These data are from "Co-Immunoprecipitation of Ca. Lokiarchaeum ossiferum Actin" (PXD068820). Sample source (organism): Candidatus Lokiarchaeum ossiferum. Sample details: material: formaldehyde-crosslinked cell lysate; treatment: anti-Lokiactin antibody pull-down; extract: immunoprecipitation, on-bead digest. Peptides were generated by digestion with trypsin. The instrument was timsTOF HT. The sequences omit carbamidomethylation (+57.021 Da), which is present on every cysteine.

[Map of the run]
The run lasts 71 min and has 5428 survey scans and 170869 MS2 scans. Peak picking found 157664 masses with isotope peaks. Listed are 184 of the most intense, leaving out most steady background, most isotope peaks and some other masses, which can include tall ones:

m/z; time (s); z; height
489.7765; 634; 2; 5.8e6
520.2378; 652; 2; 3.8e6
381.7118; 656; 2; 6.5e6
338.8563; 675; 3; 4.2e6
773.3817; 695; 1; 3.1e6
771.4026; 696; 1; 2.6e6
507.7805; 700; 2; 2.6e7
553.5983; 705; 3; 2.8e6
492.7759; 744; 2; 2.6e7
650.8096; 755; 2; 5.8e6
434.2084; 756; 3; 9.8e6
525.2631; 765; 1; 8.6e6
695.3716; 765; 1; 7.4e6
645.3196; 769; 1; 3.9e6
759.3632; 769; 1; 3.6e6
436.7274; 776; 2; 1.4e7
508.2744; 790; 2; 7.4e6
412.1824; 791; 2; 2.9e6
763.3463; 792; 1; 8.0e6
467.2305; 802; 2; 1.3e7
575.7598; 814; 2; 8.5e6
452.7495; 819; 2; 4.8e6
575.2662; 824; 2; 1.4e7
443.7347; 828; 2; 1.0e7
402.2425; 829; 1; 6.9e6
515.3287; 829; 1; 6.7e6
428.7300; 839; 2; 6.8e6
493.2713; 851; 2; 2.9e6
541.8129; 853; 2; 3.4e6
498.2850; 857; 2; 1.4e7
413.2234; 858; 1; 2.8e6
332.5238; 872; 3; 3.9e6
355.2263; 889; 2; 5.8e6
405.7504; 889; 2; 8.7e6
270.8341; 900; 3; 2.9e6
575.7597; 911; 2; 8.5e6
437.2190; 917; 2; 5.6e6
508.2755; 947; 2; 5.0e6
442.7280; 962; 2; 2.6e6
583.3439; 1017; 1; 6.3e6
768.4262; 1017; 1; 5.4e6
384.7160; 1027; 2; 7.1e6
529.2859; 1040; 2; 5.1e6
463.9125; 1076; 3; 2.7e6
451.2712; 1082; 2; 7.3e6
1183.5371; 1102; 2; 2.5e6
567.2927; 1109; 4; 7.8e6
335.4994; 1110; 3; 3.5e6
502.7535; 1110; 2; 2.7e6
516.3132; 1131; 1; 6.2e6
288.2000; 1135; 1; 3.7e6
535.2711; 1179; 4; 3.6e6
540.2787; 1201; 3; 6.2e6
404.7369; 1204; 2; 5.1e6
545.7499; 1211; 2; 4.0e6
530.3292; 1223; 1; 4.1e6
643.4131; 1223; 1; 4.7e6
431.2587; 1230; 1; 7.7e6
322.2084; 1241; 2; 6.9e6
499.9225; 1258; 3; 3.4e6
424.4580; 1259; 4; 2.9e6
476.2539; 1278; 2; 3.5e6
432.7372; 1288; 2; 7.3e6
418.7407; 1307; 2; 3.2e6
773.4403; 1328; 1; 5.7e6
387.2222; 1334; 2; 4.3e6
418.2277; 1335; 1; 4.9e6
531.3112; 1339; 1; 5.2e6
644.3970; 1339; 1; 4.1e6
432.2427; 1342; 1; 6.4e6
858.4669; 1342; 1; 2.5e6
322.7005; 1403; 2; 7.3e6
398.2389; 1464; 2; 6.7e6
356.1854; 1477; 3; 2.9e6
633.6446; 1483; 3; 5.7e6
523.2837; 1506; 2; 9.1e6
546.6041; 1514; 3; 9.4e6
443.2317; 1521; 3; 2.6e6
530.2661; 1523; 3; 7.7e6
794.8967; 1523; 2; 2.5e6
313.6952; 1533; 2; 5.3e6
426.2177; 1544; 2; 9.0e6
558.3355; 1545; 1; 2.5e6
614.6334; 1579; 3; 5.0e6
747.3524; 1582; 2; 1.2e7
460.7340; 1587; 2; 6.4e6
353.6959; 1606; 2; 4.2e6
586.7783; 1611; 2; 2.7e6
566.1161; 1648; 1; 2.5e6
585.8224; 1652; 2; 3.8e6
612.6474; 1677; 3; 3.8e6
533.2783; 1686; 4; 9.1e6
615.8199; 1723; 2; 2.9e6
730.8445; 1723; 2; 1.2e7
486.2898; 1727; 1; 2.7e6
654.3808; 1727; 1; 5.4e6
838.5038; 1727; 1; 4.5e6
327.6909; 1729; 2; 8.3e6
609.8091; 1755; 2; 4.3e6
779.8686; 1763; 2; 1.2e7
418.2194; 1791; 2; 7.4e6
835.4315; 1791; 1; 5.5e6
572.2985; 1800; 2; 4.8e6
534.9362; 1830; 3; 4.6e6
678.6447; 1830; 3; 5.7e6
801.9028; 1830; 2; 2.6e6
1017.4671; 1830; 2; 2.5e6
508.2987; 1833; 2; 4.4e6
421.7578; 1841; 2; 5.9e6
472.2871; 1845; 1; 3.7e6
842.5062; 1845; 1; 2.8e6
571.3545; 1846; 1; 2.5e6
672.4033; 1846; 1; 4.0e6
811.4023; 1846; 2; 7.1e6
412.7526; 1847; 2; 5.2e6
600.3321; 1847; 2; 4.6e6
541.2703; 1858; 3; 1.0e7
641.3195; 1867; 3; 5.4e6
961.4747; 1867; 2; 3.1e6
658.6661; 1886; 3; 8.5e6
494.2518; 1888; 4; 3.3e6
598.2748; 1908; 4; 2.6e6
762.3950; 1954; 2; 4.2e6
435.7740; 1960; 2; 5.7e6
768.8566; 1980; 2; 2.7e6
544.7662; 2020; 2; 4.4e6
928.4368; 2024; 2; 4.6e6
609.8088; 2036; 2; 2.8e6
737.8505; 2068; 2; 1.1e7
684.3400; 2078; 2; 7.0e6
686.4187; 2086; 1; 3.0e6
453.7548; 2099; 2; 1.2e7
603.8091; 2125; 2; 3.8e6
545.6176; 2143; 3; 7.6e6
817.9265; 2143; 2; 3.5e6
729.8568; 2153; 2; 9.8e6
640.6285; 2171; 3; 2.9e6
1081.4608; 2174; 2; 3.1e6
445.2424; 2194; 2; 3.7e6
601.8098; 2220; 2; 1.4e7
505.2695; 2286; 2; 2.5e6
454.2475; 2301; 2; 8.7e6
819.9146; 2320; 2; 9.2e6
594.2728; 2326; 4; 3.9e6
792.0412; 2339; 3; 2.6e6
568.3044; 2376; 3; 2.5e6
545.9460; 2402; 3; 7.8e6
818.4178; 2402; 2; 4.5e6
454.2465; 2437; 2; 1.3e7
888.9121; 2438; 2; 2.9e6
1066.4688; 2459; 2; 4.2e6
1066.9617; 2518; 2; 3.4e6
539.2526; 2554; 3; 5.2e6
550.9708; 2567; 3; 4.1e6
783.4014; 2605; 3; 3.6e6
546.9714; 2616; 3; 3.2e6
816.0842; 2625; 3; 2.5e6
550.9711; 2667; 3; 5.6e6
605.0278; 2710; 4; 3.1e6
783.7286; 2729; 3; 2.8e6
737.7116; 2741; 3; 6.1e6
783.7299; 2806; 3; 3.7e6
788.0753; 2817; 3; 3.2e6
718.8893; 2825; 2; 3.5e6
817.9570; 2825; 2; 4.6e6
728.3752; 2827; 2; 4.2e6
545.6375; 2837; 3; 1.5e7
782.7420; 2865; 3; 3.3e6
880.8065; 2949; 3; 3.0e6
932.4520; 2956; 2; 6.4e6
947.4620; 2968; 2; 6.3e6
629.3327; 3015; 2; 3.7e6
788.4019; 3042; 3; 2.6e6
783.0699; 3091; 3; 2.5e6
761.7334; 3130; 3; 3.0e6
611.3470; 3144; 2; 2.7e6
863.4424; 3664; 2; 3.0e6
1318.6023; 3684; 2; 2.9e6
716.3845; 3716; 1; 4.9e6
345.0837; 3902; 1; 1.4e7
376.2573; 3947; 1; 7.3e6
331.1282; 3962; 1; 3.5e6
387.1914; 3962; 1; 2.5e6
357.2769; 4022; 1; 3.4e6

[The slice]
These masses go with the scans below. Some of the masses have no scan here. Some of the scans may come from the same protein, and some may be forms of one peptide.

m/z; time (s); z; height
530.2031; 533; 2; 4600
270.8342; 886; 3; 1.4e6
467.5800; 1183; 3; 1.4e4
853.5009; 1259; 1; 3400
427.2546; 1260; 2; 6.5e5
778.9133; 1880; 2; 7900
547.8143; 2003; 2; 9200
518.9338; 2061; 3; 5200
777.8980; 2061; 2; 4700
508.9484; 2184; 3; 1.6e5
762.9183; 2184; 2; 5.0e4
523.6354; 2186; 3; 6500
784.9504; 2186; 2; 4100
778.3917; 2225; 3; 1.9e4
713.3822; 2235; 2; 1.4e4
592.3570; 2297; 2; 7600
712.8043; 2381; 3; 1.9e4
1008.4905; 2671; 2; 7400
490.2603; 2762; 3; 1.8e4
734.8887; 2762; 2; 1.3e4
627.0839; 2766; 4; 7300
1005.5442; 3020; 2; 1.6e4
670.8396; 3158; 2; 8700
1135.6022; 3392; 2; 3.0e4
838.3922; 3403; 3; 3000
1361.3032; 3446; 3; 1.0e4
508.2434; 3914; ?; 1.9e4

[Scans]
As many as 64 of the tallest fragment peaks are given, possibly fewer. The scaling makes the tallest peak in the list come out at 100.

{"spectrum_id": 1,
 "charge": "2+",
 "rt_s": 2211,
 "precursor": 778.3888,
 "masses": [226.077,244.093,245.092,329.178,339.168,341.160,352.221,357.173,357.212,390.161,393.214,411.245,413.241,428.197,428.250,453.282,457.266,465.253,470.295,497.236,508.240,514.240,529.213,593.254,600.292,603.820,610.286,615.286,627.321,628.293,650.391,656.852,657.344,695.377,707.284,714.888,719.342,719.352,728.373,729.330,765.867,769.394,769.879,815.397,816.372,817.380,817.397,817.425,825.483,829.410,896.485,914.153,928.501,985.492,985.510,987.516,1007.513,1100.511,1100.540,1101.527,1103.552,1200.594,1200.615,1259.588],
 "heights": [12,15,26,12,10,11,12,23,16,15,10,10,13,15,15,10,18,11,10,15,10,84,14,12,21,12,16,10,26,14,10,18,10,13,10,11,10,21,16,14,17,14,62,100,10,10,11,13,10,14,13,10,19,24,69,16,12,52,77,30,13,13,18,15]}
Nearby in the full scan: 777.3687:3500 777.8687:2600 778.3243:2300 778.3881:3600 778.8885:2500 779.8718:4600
Peptide call: ENLVN[Deamidated]GISTIHDSR
Confidence: 99%
Peak assignments: b2+ (244.093); a3+ (329.178); b3-H2O+ (339.168); b3+ (357.173); y4+ (514.240); y11++ (600.292); b6-H2O+ (610.286); y5+ (627.321); b6+ (628.293); y12++ (656.852); y6+ (728.373); parent-H2O++ (769.394); parent-NH3++ (769.879); y7+ (815.397); y8+ (928.501); y9+ (985.510); y10+ (1100.540)

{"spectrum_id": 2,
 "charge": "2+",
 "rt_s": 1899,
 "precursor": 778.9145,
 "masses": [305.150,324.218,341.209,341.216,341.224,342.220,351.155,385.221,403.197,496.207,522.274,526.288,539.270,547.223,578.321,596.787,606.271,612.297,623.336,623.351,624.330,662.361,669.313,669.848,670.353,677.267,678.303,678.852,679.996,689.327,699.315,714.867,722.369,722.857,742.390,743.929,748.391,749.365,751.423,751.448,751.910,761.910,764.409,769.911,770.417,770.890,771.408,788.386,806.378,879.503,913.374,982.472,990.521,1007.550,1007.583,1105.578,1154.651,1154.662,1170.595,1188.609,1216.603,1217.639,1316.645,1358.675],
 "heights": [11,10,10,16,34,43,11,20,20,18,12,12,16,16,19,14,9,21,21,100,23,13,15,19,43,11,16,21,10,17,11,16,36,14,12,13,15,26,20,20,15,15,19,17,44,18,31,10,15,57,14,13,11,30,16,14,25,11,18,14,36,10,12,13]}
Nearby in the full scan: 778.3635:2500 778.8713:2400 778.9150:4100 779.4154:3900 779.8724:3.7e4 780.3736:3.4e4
Peptide call: LAW[Dioxidation]FQQKPGQPPK
Confidence: 90%
Peak assignments: y3+ (341.216); b3+ (403.197); y5+ (526.288); y6+ (623.351); y12++ (722.369); y7+ (751.448); parent-H2O++ (769.911); parent-NH3++ (770.417); b6-H2O+ (788.386); b6+ (806.378); y8+ (879.503); y9-NH3+ (990.521); y9+ (1007.550); y10+ (1154.651); a10+ (1188.609); b10+ (1216.603)

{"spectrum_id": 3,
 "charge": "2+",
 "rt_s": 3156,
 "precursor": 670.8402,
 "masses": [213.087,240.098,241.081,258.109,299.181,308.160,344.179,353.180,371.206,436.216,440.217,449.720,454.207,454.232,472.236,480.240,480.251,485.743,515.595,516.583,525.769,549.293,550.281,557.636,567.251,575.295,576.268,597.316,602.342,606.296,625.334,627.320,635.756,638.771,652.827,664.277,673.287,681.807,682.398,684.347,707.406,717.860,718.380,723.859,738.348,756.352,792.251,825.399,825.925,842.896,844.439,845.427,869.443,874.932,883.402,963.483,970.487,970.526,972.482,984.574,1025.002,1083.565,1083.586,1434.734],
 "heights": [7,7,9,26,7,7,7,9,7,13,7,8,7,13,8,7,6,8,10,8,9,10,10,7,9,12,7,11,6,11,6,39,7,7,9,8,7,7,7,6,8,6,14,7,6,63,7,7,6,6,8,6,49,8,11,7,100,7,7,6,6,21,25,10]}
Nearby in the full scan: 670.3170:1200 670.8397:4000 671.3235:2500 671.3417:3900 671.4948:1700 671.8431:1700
Peptide call: EQITLEFADFK
Confidence: 99%
Peak assignments: b2-H2O+ (240.098); b2-NH3+ (241.081); b2+ (258.109); int TLE (344.179); b3-H2O+ (353.180); b4-H2O+ (454.232); b4+ (472.236); y4+ (480.240); y8++ (485.743); y10-H2O++ (597.316); y5+ (627.320); y6-H2O+ (738.348); y6+ (756.352); y7+ (869.443); y8+ (970.487); y9+ (1083.565)

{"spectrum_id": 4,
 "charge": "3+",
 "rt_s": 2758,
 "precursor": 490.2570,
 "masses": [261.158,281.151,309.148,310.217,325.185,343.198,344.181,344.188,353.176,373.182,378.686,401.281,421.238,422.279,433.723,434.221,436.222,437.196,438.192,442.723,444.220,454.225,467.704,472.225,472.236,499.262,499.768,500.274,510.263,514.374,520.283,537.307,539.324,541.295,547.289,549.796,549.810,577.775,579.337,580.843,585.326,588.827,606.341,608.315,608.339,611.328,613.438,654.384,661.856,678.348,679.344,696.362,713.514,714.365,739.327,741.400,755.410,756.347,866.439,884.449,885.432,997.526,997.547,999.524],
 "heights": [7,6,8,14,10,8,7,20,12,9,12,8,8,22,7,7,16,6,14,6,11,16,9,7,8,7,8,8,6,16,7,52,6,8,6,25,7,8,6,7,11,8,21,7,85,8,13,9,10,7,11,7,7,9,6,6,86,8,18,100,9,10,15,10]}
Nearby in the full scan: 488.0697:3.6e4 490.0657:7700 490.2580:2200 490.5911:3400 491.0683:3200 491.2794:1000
Relative to scan 3, this peptide measures about 128.08 Da heavier. Recurring here: scan 3's b4+. Shifted by that mass, divided by the ion's charge: scan 3's y4+ to 608.339 (y5+ here), y5+ to 755.410 (y6+ here), y6+ to 884.449 (y7+ here), y7+ to 997.526 (y8+ here), y8++ to 549.796 (y9++ here).
Peptide call: EQITLEFADFKK
Confidence: 99%
Peak assignments: a3+ (343.198); int TLE (344.181); b3-H2O+ (353.176); y3+ (422.279); y7-H2O++ (433.723); y7-NH3++ (434.221); y7++ (442.723); b4-H2O+ (454.225); b4+ (472.236); y8++ (499.262); y4-NH3+ (520.283); y4+ (537.307); y9++ (549.796); b5+ (585.326); y10++ (606.341); y5+ (608.339); y11-NH3++ (661.856); b6-H2O+ (696.362); b6+ (714.365); y6+ (755.410); y7-H2O+ (866.439); y7+ (884.449); y8+ (997.526)

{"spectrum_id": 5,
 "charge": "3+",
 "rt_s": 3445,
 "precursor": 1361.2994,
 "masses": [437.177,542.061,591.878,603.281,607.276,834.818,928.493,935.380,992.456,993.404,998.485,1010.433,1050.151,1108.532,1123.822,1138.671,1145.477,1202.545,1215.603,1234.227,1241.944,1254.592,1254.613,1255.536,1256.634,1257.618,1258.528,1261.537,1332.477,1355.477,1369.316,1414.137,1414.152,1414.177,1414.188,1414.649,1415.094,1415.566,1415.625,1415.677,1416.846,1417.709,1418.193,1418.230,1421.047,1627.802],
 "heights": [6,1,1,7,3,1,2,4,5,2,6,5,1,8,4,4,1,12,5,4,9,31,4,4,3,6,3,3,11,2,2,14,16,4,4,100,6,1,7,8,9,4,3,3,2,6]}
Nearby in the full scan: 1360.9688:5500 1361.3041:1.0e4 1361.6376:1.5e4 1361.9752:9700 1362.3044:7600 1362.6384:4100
Peptide call: unidentified

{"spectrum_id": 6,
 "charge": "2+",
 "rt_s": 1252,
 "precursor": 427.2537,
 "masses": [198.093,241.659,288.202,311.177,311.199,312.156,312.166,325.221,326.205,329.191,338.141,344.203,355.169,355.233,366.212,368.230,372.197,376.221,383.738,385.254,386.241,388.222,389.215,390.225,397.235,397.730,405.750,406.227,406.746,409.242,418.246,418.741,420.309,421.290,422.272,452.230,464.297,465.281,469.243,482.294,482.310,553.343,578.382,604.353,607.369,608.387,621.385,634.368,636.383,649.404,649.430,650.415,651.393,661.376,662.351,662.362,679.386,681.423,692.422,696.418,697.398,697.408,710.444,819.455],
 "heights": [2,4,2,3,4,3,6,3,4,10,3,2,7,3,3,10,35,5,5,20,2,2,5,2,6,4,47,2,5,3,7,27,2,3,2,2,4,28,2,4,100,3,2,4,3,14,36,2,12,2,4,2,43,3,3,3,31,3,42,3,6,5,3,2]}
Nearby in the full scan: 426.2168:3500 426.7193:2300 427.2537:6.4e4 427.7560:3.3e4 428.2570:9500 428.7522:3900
Peptide call: [Carbamyl]-TARPPLR
Confidence: 90%
Peak assignments: y4++ (241.659); y2+ (288.202); y5-NH3++ (311.199); a3+ (344.203); b3-NH3+ (355.169); y6++ (355.233); y3-NH3+ (368.230); b3+ (372.197); y3+ (385.254); parent-H2O++ (418.246); parent-NH3++ (418.741); b4-NH3+ (452.230); y4-H2O+ (464.297); y4-NH3+ (465.281); b4+ (469.243); y4+ (482.310); y5-NH3+ (621.385); a6+ (651.393); b6-H2O+ (661.376); b6-NH3+ (662.362); b6+ (679.386); y6-NH3+ (692.422)

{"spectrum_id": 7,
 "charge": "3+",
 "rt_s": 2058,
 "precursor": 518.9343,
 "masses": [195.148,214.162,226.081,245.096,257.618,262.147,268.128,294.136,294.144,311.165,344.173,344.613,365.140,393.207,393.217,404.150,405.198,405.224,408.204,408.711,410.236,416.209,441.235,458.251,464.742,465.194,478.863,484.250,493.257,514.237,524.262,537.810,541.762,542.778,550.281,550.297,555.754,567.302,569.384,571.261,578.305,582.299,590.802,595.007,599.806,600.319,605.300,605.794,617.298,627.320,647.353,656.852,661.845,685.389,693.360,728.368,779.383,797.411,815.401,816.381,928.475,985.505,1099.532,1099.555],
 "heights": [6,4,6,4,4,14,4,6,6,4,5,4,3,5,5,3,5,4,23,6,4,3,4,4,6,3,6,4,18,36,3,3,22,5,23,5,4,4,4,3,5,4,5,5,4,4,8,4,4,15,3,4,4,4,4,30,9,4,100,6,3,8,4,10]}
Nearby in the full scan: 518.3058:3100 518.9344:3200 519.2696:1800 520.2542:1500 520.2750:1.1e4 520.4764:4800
Compared with scan 1, the neutral mass is about 0.98 Da lighter. Shared peaks include scan 1's y4+, y6+, y7+ and y9+. Moved by the same mass, divided by the ion's charge: scan 1's b6+ to 627.320, y10+ to 1099.555, y11++ to 599.806.
Peptide call: ENLVNGISTIHDSR
Confidence: 99%
Peak assignments: b2-H2O+ (226.081); y4++ (257.618); y2+ (262.147); y7++ (408.204); y8++ (464.742); y9-H2O++ (484.250); y9++ (493.257); y4+ (514.237); y10-NH3++ (541.762); y10++ (550.281); y11-H2O++ (590.802); y11++ (599.806); b6+ (627.320); y12-H2O++ (647.353); y6+ (728.368); y7+ (815.401); b9+ (928.475); y9+ (985.505); y10+ (1099.555)

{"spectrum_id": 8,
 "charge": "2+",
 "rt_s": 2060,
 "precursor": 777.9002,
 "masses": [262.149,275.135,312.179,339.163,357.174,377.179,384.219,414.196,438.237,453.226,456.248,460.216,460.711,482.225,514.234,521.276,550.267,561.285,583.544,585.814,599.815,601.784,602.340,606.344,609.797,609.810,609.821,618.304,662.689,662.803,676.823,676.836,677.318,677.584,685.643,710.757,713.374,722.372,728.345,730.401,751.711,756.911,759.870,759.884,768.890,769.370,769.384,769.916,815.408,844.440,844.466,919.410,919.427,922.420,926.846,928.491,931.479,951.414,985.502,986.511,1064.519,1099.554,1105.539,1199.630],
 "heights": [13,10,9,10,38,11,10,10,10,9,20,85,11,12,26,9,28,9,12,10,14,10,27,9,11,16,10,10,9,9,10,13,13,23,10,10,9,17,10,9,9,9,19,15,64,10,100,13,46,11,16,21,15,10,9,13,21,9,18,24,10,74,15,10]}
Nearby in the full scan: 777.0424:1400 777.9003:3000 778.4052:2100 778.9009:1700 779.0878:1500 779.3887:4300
The same neutral mass as scan 7, in a different charge state and at about the same time. Recurring here: that scan's b9+, y2+, y4+, y7+, y9+, y10+ and y11++.
Peptide call: ENLVNGISTIHDSR
Confidence: 99%
Peak assignments: y2+ (262.149); b3-H2O+ (339.163); b3+ (357.174); y3+ (377.179); b4-H2O+ (438.237); b4+ (456.248); y4+ (514.234); y11++ (599.815); y13++ (713.374); b7-H2O+ (722.372); parent-H2O++ (768.890); parent-NH3++ (769.384); y7+ (815.408); b9+ (928.491); y9+ (985.502); y10+ (1099.554)

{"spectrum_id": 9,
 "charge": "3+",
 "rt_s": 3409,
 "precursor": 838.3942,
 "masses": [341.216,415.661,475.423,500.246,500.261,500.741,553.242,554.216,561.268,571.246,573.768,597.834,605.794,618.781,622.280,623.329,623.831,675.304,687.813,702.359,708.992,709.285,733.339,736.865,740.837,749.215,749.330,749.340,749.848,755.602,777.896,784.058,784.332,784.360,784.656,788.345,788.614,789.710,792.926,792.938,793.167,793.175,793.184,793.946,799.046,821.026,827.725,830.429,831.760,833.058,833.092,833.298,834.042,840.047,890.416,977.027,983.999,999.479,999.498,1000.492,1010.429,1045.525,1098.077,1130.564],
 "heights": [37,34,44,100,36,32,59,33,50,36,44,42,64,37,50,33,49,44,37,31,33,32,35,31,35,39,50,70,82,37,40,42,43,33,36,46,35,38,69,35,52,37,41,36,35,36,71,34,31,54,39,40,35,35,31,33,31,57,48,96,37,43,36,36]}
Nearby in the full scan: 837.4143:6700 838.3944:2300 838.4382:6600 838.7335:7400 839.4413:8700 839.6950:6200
Peptide call: no confident match

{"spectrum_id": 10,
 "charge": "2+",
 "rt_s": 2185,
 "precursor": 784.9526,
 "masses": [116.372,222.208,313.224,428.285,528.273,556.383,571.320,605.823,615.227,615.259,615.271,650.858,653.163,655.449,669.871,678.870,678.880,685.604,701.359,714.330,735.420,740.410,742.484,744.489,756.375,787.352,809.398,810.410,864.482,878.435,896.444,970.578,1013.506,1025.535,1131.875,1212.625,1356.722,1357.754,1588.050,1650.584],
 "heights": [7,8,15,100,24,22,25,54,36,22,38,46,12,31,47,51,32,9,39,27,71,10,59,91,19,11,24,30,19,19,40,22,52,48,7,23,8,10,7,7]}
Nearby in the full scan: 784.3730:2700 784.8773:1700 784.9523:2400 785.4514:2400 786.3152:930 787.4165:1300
Peptide call: VLGAEEDISVKPIAK
Confidence: 99%
Peak assignments: y3-H2O+ (313.224); y4+ (428.285); y5+ (556.383); b11++ (571.320); y6+ (655.449); y13-H2O++ (669.871); y13++ (678.870); b7+ (714.330); y14++ (735.420); y7+ (742.484); b8-H2O+ (809.398); b9-H2O+ (896.444); y9+ (970.578); b10+ (1013.506); y13+ (1356.722)

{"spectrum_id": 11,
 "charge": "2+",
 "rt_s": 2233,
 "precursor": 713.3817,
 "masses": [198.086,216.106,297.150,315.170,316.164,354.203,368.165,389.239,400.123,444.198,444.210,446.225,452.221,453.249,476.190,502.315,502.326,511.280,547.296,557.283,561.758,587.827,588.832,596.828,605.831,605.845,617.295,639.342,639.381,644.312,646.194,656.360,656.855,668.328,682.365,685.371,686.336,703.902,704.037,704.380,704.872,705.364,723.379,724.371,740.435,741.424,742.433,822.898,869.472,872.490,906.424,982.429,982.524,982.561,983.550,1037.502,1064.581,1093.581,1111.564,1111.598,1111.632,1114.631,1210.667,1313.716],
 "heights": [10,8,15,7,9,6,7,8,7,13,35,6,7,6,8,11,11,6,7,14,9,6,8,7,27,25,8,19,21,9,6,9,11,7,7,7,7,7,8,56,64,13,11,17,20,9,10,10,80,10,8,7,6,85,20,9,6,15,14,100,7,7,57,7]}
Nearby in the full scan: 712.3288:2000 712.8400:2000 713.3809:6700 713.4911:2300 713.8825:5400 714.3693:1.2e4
Peptide call: NTVEIETHLLEK
Confidence: 99%
Peak assignments: b2-H2O+ (198.086); b3+ (315.170); y3+ (389.239); b4+ (444.210); y4+ (502.326); y9-H2O++ (547.296); b5+ (557.283); y10-H2O++ (596.828); y10++ (605.831); y5+ (639.381); y11++ (656.360); b6-H2O+ (668.328); b6+ (686.336); parent-H2O++ (704.380); parent-NH3++ (704.872); y6+ (740.435); y7+ (869.472); b8-H2O+ (906.424); y8+ (982.561); y9-H2O+ (1093.581); y9+ (1111.598); y10+ (1210.667)

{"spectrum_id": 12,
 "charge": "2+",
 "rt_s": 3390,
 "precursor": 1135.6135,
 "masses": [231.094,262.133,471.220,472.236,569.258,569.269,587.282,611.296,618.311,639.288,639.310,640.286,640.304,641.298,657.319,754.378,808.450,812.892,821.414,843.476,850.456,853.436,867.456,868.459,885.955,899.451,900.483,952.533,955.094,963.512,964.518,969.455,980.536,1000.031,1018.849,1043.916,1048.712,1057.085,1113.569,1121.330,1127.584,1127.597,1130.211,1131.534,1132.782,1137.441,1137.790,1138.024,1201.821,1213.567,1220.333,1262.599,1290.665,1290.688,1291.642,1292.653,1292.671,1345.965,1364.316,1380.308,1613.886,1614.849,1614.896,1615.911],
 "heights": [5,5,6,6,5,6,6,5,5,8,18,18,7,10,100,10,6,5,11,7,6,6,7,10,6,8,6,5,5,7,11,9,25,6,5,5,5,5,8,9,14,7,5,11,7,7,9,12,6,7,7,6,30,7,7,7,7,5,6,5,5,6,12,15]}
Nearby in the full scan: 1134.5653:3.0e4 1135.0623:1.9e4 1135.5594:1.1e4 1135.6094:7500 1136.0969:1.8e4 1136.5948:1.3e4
Peptide call: GTIAENAPIIPTSAIFQANVDK
Confidence: 90%
Peak assignments: b5+ (472.236); b6-NH3+ (569.258); b7-H2O+ (639.310); b7-NH3+ (640.286); b7+ (657.319); b8+ (754.378); y7+ (821.414); b9+ (867.456); b10-NH3+ (963.512); y18++ (964.518); b10+ (980.536); y19++ (1000.031); y12+ (1290.665); y15+ (1613.886)

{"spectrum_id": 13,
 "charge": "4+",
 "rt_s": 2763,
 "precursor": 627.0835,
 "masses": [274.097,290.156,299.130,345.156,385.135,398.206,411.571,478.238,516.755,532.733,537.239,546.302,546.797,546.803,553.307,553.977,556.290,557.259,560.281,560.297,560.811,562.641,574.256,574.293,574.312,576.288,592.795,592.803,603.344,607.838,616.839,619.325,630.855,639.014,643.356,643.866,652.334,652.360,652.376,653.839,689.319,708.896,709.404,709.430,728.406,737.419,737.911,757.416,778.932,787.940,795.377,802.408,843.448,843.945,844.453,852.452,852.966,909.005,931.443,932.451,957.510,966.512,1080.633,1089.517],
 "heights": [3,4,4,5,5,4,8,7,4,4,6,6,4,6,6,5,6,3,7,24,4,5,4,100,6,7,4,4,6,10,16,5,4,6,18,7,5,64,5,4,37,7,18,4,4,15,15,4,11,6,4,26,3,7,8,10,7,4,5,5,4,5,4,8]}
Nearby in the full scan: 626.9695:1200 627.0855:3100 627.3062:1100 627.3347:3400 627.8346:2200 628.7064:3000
Peptide call: HSLETARPGGLIAIGTELDPSNTR
Confidence: 90%
Peak assignments: b7++ (398.206); b12+++ (411.571); y9++ (516.755); y5-H2O+ (556.290); y5-NH3+ (557.259); b11++ (560.297); y5+ (574.293); y11-H2O++ (592.803); b12-H2O++ (607.838); b12++ (616.839); b13-H2O++ (643.356); b13++ (652.360); y6+ (689.319); b14++ (708.896); b15-H2O++ (728.406); b15++ (737.419); y15++ (778.932); b16++ (787.940); y7+ (802.408); b17-H2O++ (843.448); b17-NH3++ (843.945); b17-NH3++ isotope (844.453); b17++ (852.452); b18++ (909.005); y8+ (931.443); b9-NH3+ (932.451); b19-H2O++ (957.510); b19++ (966.512); y10+ (1089.517)

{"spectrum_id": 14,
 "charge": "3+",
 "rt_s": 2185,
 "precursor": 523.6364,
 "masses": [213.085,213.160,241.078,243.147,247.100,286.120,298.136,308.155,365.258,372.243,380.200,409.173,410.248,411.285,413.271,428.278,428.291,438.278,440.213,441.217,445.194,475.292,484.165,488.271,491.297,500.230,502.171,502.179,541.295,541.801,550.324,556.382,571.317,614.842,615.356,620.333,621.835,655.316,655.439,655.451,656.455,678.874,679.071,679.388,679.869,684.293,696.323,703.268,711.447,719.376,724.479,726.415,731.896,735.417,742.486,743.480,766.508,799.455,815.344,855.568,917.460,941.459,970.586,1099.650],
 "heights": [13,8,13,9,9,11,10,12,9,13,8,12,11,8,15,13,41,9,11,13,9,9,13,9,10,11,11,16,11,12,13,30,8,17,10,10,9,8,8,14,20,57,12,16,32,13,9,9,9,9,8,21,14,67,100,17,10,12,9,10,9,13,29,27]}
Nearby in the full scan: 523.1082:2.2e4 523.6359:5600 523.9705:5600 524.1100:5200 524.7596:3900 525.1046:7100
The same neutral mass as scan 10, at another charge and at about the same time. Recurring here: that scan's b11++, y4+, y5+, y6+, y7+, y9+, y13++ and y14++.
Peptide call: VLGAEEDISVKPIAK
Confidence: 99%
Peak assignments: b2+ (213.160); y4+ (428.291); int EDIS (445.194); y10++ (550.324); y5+ (556.382); b11++ (571.317); y11++ (614.842); y6+ (655.451); y13++ (678.874); b7-H2O+ (696.323); y7-H2O+ (724.479); y14-H2O++ (726.415); y14++ (735.417); y7+ (742.486); y8+ (855.568); y9+ (970.586); y10+ (1099.650)

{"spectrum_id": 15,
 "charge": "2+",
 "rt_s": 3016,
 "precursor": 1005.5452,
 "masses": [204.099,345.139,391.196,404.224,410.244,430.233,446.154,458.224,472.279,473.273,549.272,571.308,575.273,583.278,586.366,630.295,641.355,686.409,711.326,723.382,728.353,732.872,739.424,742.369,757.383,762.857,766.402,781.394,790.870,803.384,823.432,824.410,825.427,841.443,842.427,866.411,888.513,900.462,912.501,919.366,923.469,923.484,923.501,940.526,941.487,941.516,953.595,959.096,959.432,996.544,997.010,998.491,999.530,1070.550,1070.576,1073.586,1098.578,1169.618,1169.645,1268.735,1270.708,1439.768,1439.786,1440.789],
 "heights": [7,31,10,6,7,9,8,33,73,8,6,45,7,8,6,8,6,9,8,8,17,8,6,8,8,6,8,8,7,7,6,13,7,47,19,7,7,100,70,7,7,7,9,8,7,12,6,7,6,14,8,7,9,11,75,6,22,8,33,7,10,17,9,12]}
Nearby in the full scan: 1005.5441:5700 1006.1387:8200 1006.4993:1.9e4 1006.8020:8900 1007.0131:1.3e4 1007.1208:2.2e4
Peptide call: TDQLIGNVVGTPETLPEVK
Confidence: 99%
Peak assignments: b3+ (345.139); a4+ (430.233); b4+ (458.224); y4+ (472.279); b5+ (571.308); y6+ (686.409); b7+ (742.369); b8-H2O+ (823.432); b8-NH3+ (824.410); b8+ (841.443); y17-H2O++ (888.513); y8+ (912.501); b9-NH3+ (923.484); b9+ (940.526); parent-H2O++ (996.544); parent-NH3++ (997.010); y10+ (1070.576); b11+ (1098.578); y11+ (1169.645); y14+ (1439.768)

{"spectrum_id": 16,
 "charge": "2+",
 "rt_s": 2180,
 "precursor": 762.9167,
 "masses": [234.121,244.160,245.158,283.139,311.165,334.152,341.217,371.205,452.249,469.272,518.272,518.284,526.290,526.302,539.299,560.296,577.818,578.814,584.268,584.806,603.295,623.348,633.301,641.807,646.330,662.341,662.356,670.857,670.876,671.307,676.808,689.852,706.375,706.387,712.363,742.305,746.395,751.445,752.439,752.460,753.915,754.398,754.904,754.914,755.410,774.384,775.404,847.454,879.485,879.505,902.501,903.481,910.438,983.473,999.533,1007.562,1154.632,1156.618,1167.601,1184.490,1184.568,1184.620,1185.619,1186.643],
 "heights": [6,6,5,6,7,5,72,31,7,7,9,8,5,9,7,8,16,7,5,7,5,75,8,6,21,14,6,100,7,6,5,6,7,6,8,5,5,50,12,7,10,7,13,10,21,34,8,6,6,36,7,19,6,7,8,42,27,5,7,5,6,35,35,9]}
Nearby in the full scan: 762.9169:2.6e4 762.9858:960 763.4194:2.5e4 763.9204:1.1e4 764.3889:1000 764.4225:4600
Against scan 2, the neutral mass is about 32.00 Da lighter. Recurring here: that scan's y3+, y6+, y7+, y8+, y9+ and y10+. Moved by the same mass, divided by the ion's charge: scan 2's b3+ to 371.205, b6+ to 774.384, b10+ to 1184.620, y12++ to 706.375.
Peptide call: LAWFQQKPGQPPK
Confidence: 99%
Peak assignments: int PGQ (283.139); int WF (334.152); y3+ (341.217); b3+ (371.205); y4-NH3+ (452.249); y4+ (469.272); b4+ (518.272); y5+ (526.302); y10++ (577.818); y6+ (623.348); b5+ (646.330); y11-NH3++ (662.341); y11++ (670.857); y12++ (706.375); a6+ (746.395); y7+ (751.445); parent-H2O++ (753.915); parent-NH3++ (754.398); b6+ (774.384); y8+ (879.505); b7+ (902.501); b8+ (999.533); y9+ (1007.562); y10+ (1154.632); a10+ (1156.618); b10-NH3+ (1167.601); b10+ (1184.620); b10+ isotope (1185.619)

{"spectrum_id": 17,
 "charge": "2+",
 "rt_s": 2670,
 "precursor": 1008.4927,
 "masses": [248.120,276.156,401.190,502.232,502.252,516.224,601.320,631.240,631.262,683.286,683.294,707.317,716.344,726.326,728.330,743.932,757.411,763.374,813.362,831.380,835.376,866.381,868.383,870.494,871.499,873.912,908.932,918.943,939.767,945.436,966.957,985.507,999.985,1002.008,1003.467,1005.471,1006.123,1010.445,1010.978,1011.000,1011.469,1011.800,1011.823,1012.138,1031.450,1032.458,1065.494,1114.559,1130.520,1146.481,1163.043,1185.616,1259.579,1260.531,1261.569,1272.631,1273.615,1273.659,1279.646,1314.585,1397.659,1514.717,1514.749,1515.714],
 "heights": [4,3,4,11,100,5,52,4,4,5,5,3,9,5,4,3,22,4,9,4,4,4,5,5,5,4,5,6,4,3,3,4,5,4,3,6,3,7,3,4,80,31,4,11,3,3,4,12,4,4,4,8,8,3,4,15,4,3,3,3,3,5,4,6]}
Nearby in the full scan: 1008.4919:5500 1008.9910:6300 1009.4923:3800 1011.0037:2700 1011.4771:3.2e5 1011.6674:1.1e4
Peptide call: TVAEDDLSAEDLGVVPEEK
Confidence: 99%
Peak assignments: y2+ (276.156); y4+ (502.252); b5+ (516.224); y5+ (601.320); b6+ (631.262); b7-H2O+ (726.326); y7+ (757.411); b8-H2O+ (813.362); b8+ (831.380); y8+ (870.494); y8+ isotope (871.499); y9+ (985.507); parent-NH3++ (999.985); b10+ (1031.450); b10+ isotope (1032.458); y10+ (1114.559); b11+ (1146.481); y11+ (1185.616); b12+ (1259.579); y12+ (1272.631); b14-H2O+ (1397.659); b15+ (1514.717); b15+ isotope (1515.714)

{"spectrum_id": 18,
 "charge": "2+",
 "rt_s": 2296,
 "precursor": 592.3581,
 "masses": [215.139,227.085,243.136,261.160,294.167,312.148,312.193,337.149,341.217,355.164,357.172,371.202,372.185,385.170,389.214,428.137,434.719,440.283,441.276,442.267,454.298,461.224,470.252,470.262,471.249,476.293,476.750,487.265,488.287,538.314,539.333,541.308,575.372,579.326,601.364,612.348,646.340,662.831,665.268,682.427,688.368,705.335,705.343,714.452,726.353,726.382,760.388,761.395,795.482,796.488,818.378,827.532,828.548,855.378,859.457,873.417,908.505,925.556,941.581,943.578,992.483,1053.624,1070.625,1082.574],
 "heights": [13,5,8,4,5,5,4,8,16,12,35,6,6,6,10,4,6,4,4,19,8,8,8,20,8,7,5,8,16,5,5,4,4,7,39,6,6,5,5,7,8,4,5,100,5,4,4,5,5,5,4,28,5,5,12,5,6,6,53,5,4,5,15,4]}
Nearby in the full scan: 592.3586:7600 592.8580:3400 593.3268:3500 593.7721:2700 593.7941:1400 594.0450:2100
Peptide call: IENIIIVQNK
Confidence: 99%
Peak assignments: a2+ (215.139); b2+ (243.136); y2+ (261.160); int NII (341.217); b3+ (357.172); y3-H2O+ (371.202); y3-NH3+ (372.185); y3+ (389.214); a4+ (442.267); b4+ (470.262); y4-NH3+ (471.249); y4+ (488.287); y5+ (601.364); y6+ (714.452); b7+ (795.482); y7+ (827.532); y8+ (941.581); y9+ (1070.625)

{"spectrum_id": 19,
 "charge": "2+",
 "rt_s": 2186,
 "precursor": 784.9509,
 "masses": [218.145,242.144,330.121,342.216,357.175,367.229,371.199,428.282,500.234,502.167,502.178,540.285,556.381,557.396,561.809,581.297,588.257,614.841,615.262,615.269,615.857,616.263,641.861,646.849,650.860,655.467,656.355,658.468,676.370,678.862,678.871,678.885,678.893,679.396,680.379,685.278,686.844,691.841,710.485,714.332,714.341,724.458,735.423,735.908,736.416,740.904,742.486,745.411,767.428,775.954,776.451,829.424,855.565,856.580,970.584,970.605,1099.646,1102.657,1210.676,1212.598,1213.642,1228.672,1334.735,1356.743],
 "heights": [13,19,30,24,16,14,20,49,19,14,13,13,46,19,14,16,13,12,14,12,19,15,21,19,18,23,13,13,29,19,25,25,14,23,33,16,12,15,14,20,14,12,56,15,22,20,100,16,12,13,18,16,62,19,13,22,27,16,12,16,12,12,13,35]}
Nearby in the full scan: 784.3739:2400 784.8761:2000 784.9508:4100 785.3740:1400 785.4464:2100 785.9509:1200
The same neutral mass as scan 14, at another charge and at about the same time. The peaks in common include scan 14's y5+, y7+, y8+, y9+, y10+, y11++, y13++ and y14++.
Peptide call: VLGAEEDISVKPIAK
Confidence: 99%
Peak assignments: y4+ (428.282); y5+ (556.381); b6-H2O+ (581.297); y11++ (614.841); b13++ (676.370); y13++ (678.871); b7+ (714.332); y7-H2O+ (724.458); y14++ (735.423); y7+ (742.486); parent-H2O++ (775.954); parent-H2O++ isotope (776.451); y8+ (855.565); y9+ (970.584); y10+ (1099.646); y11-H2O+ (1210.676); y11+ (1228.672); b13-NH3+ (1334.735); y13+ (1356.743)

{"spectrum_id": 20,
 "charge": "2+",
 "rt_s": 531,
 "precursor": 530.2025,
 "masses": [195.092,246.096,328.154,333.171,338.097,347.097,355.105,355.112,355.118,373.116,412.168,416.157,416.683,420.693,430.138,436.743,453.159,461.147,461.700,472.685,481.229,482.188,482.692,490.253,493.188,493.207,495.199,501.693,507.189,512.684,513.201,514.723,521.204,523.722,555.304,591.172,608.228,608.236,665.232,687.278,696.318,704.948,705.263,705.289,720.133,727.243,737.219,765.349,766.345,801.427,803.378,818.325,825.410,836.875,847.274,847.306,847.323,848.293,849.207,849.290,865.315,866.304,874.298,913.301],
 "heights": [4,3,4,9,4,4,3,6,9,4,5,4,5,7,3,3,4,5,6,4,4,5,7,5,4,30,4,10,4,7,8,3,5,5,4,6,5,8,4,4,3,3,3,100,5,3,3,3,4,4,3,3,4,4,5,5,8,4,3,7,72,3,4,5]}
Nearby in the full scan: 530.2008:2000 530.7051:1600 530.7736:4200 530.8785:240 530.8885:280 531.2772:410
Peptide call: GHCPDCGEK
Confidence: 99%
Peak assignments: y3+ (333.171); b6-H2O++ (355.112); b3+ (355.118); int CPD (373.116); int PDCG (430.138); y8-NH3++ (493.188); y4+ (493.207); y8++ (501.693); parent-H2O++ (521.204); y5+ (608.236); y6-H2O+ (687.278); y6+ (705.289); b6+ (727.243); y7-H2O+ (847.306); y7-NH3+ (848.293); y7+ (865.315); b8+ (913.301)

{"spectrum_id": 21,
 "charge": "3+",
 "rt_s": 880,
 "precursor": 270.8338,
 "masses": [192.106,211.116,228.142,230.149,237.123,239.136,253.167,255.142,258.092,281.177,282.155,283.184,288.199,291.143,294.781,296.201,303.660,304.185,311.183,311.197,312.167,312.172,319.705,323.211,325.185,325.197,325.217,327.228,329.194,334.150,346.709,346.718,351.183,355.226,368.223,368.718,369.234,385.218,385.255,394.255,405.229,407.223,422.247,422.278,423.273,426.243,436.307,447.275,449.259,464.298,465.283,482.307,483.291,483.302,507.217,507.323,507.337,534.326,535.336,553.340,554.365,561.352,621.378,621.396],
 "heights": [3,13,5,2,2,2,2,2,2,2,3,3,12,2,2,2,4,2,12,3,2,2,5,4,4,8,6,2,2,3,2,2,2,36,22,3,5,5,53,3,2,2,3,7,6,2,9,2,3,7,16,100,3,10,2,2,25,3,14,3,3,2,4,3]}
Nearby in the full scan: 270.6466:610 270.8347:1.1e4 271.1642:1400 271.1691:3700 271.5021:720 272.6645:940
Compared with scan 6, the neutral mass is about 43.01 Da lighter. The peaks in common include that scan's y2+, y3+, y4+ and y6++.
Peptide call: TARPPLR
Confidence: 98%
Peak assignments: y2+ (288.199); b3-H2O+ (311.183); y5-NH3++ (311.197); b3-NH3+ (312.167); y5++ (319.705); int ARP (325.197); b3+ (329.194); y6-NH3++ (346.718); y6++ (355.226); y3-NH3+ (368.223); y3+ (385.255); int ARPP (422.247); b4+ (426.243); y4-H2O+ (464.298); y4-NH3+ (465.283); y4+ (482.307); y5-NH3+ (621.378)

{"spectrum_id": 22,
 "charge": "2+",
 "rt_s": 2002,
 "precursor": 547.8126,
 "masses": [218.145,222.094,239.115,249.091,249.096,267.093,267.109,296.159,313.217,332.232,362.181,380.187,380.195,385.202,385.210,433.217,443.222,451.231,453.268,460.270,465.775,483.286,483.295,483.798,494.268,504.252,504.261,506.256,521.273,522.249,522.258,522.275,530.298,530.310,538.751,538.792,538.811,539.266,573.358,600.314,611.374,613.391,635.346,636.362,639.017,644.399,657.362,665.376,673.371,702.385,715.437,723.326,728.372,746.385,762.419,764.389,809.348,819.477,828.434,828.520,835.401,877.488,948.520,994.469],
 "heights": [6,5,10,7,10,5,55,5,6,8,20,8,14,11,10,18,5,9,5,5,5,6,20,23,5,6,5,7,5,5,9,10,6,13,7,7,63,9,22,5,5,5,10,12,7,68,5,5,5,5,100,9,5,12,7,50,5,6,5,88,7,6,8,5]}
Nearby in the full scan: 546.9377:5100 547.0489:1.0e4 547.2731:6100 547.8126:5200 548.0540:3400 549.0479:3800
Peptide call: EHLAALEIAK
Confidence: 99%
Peak assignments: a2+ (239.115); b2-H2O+ (249.096); b2+ (267.109); b3-H2O+ (362.181); b3+ (380.195); int AALE (385.210); b4-H2O+ (433.217); b4+ (451.231); y4+ (460.270); y9++ (483.295); y9++ isotope (483.798); b5-H2O+ (504.261); b5+ (522.275); parent-H2O++ (538.811); y5+ (573.358); b6+ (635.346); y6+ (644.399); y7+ (715.437); b7-H2O+ (746.385); b7+ (764.389); y8+ (828.520); b8+ (877.488); b9+ (948.520)

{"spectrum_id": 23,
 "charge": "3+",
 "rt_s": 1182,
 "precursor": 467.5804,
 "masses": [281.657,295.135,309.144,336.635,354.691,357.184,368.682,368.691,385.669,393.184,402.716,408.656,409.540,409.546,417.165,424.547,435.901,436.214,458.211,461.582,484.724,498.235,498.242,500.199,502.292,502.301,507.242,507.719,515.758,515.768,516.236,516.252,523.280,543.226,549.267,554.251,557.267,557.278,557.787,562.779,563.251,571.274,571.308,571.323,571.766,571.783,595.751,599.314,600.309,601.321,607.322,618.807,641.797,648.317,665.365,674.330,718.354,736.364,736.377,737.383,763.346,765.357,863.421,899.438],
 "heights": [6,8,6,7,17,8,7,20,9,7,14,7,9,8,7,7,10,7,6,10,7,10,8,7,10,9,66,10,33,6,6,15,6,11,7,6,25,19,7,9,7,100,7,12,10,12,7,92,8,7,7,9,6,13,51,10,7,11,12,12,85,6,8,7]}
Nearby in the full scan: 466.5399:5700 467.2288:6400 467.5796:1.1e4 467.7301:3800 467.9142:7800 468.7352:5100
Peptide call: ERAIEHYNQIK
Confidence: 99%
Peak assignments: b3+ (357.184); b6++ (368.691); parent-H2O+++ (461.582); b8-H2O++ (498.235); y4+ (502.301); b8++ (507.242); b9++ (571.274); a5+ (571.323); b5+ (599.314); b10-H2O++ (618.807); y5+ (665.365); b6-H2O+ (718.354); b6+ (736.377); b7+ (899.438)

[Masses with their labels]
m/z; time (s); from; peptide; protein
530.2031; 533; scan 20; GHCPDCGEK; protein-synthesizing GTPase (A0ABY6HYL8)
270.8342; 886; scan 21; TARPPLR; -
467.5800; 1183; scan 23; ERAIEHYNQIK; protein-synthesizing GTPase (A0ABY6HYL8)
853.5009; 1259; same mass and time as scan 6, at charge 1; [Carbamyl]-TARPPLR; -
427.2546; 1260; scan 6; [Carbamyl]-TARPPLR; -
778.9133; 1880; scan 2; LAW[Dioxidation]FQQKPGQPPK; -
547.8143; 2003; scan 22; EHLAALEIAK; protein-synthesizing GTPase (A0ABY6HYL8)
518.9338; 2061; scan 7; ENLVNGISTIHDSR; Prefoldin subunit beta (A0ABY6HUB8)
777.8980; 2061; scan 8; ENLVNGISTIHDSR; Prefoldin subunit beta (A0ABY6HUB8)
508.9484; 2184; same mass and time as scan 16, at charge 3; LAWFQQKPGQPPK; -
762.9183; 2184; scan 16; LAWFQQKPGQPPK; -
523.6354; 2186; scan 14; VLGAEEDISVKPIAK; protein-synthesizing GTPase (A0ABY6HYL8)
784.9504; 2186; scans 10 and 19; VLGAEEDISVKPIAK; protein-synthesizing GTPase (A0ABY6HYL8)
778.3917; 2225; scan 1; ENLVN[Deamidated]GISTIHDSR; Prefoldin subunit beta (A0ABY6HUB8)
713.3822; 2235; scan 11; NTVEIETHLLEK; protein-synthesizing GTPase (A0ABY6HYL8)
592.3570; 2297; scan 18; IENIIIVQNK; protein-synthesizing GTPase (A0ABY6HYL8)
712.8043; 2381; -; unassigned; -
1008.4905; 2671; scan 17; TVAEDDLSAEDLGVVPEEK; protein-synthesizing GTPase (A0ABY6HYL8)
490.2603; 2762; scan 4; EQITLEFADFKK; Prefoldin subunit beta (A0ABY6HUB8)
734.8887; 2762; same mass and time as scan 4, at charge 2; EQITLEFADFKK; Prefoldin subunit beta (A0ABY6HUB8)
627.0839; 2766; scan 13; HSLETARPGGLIAIGTELDPSNTR; protein-synthesizing GTPase (A0ABY6HYL8)
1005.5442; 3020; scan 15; TDQLIGNVVGTPETLPEVK; protein-synthesizing GTPase (A0ABY6HYL8)
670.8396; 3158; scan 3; EQITLEFADFK; Prefoldin subunit beta (A0ABY6HUB8)
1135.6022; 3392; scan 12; GTIAENAPIIPTSAIFQANVDK; protein-synthesizing GTPase (A0ABY6HYL8)
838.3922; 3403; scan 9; unassigned; -
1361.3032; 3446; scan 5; unassigned; -
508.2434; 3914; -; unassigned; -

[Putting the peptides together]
- Scans 1, 3, 4, 7 and 8: 3 peptides of Prefoldin subunit beta (NEF87_003398, A0ABY6HUB8). These scans cover residues 68-79 and 88-101 of its 160 residues.
- Scans 10, 11, 12, 13, 14, 15, 17, 18, 19, 20, 22 and 23: 10 peptides of protein-synthesizing GTPase (NEF87_003956, A0ABY6HYL8). These scans cover residues 8-26, 135-143, 192-211, 218-228, 233-254 and 345-414 of its 476 residues.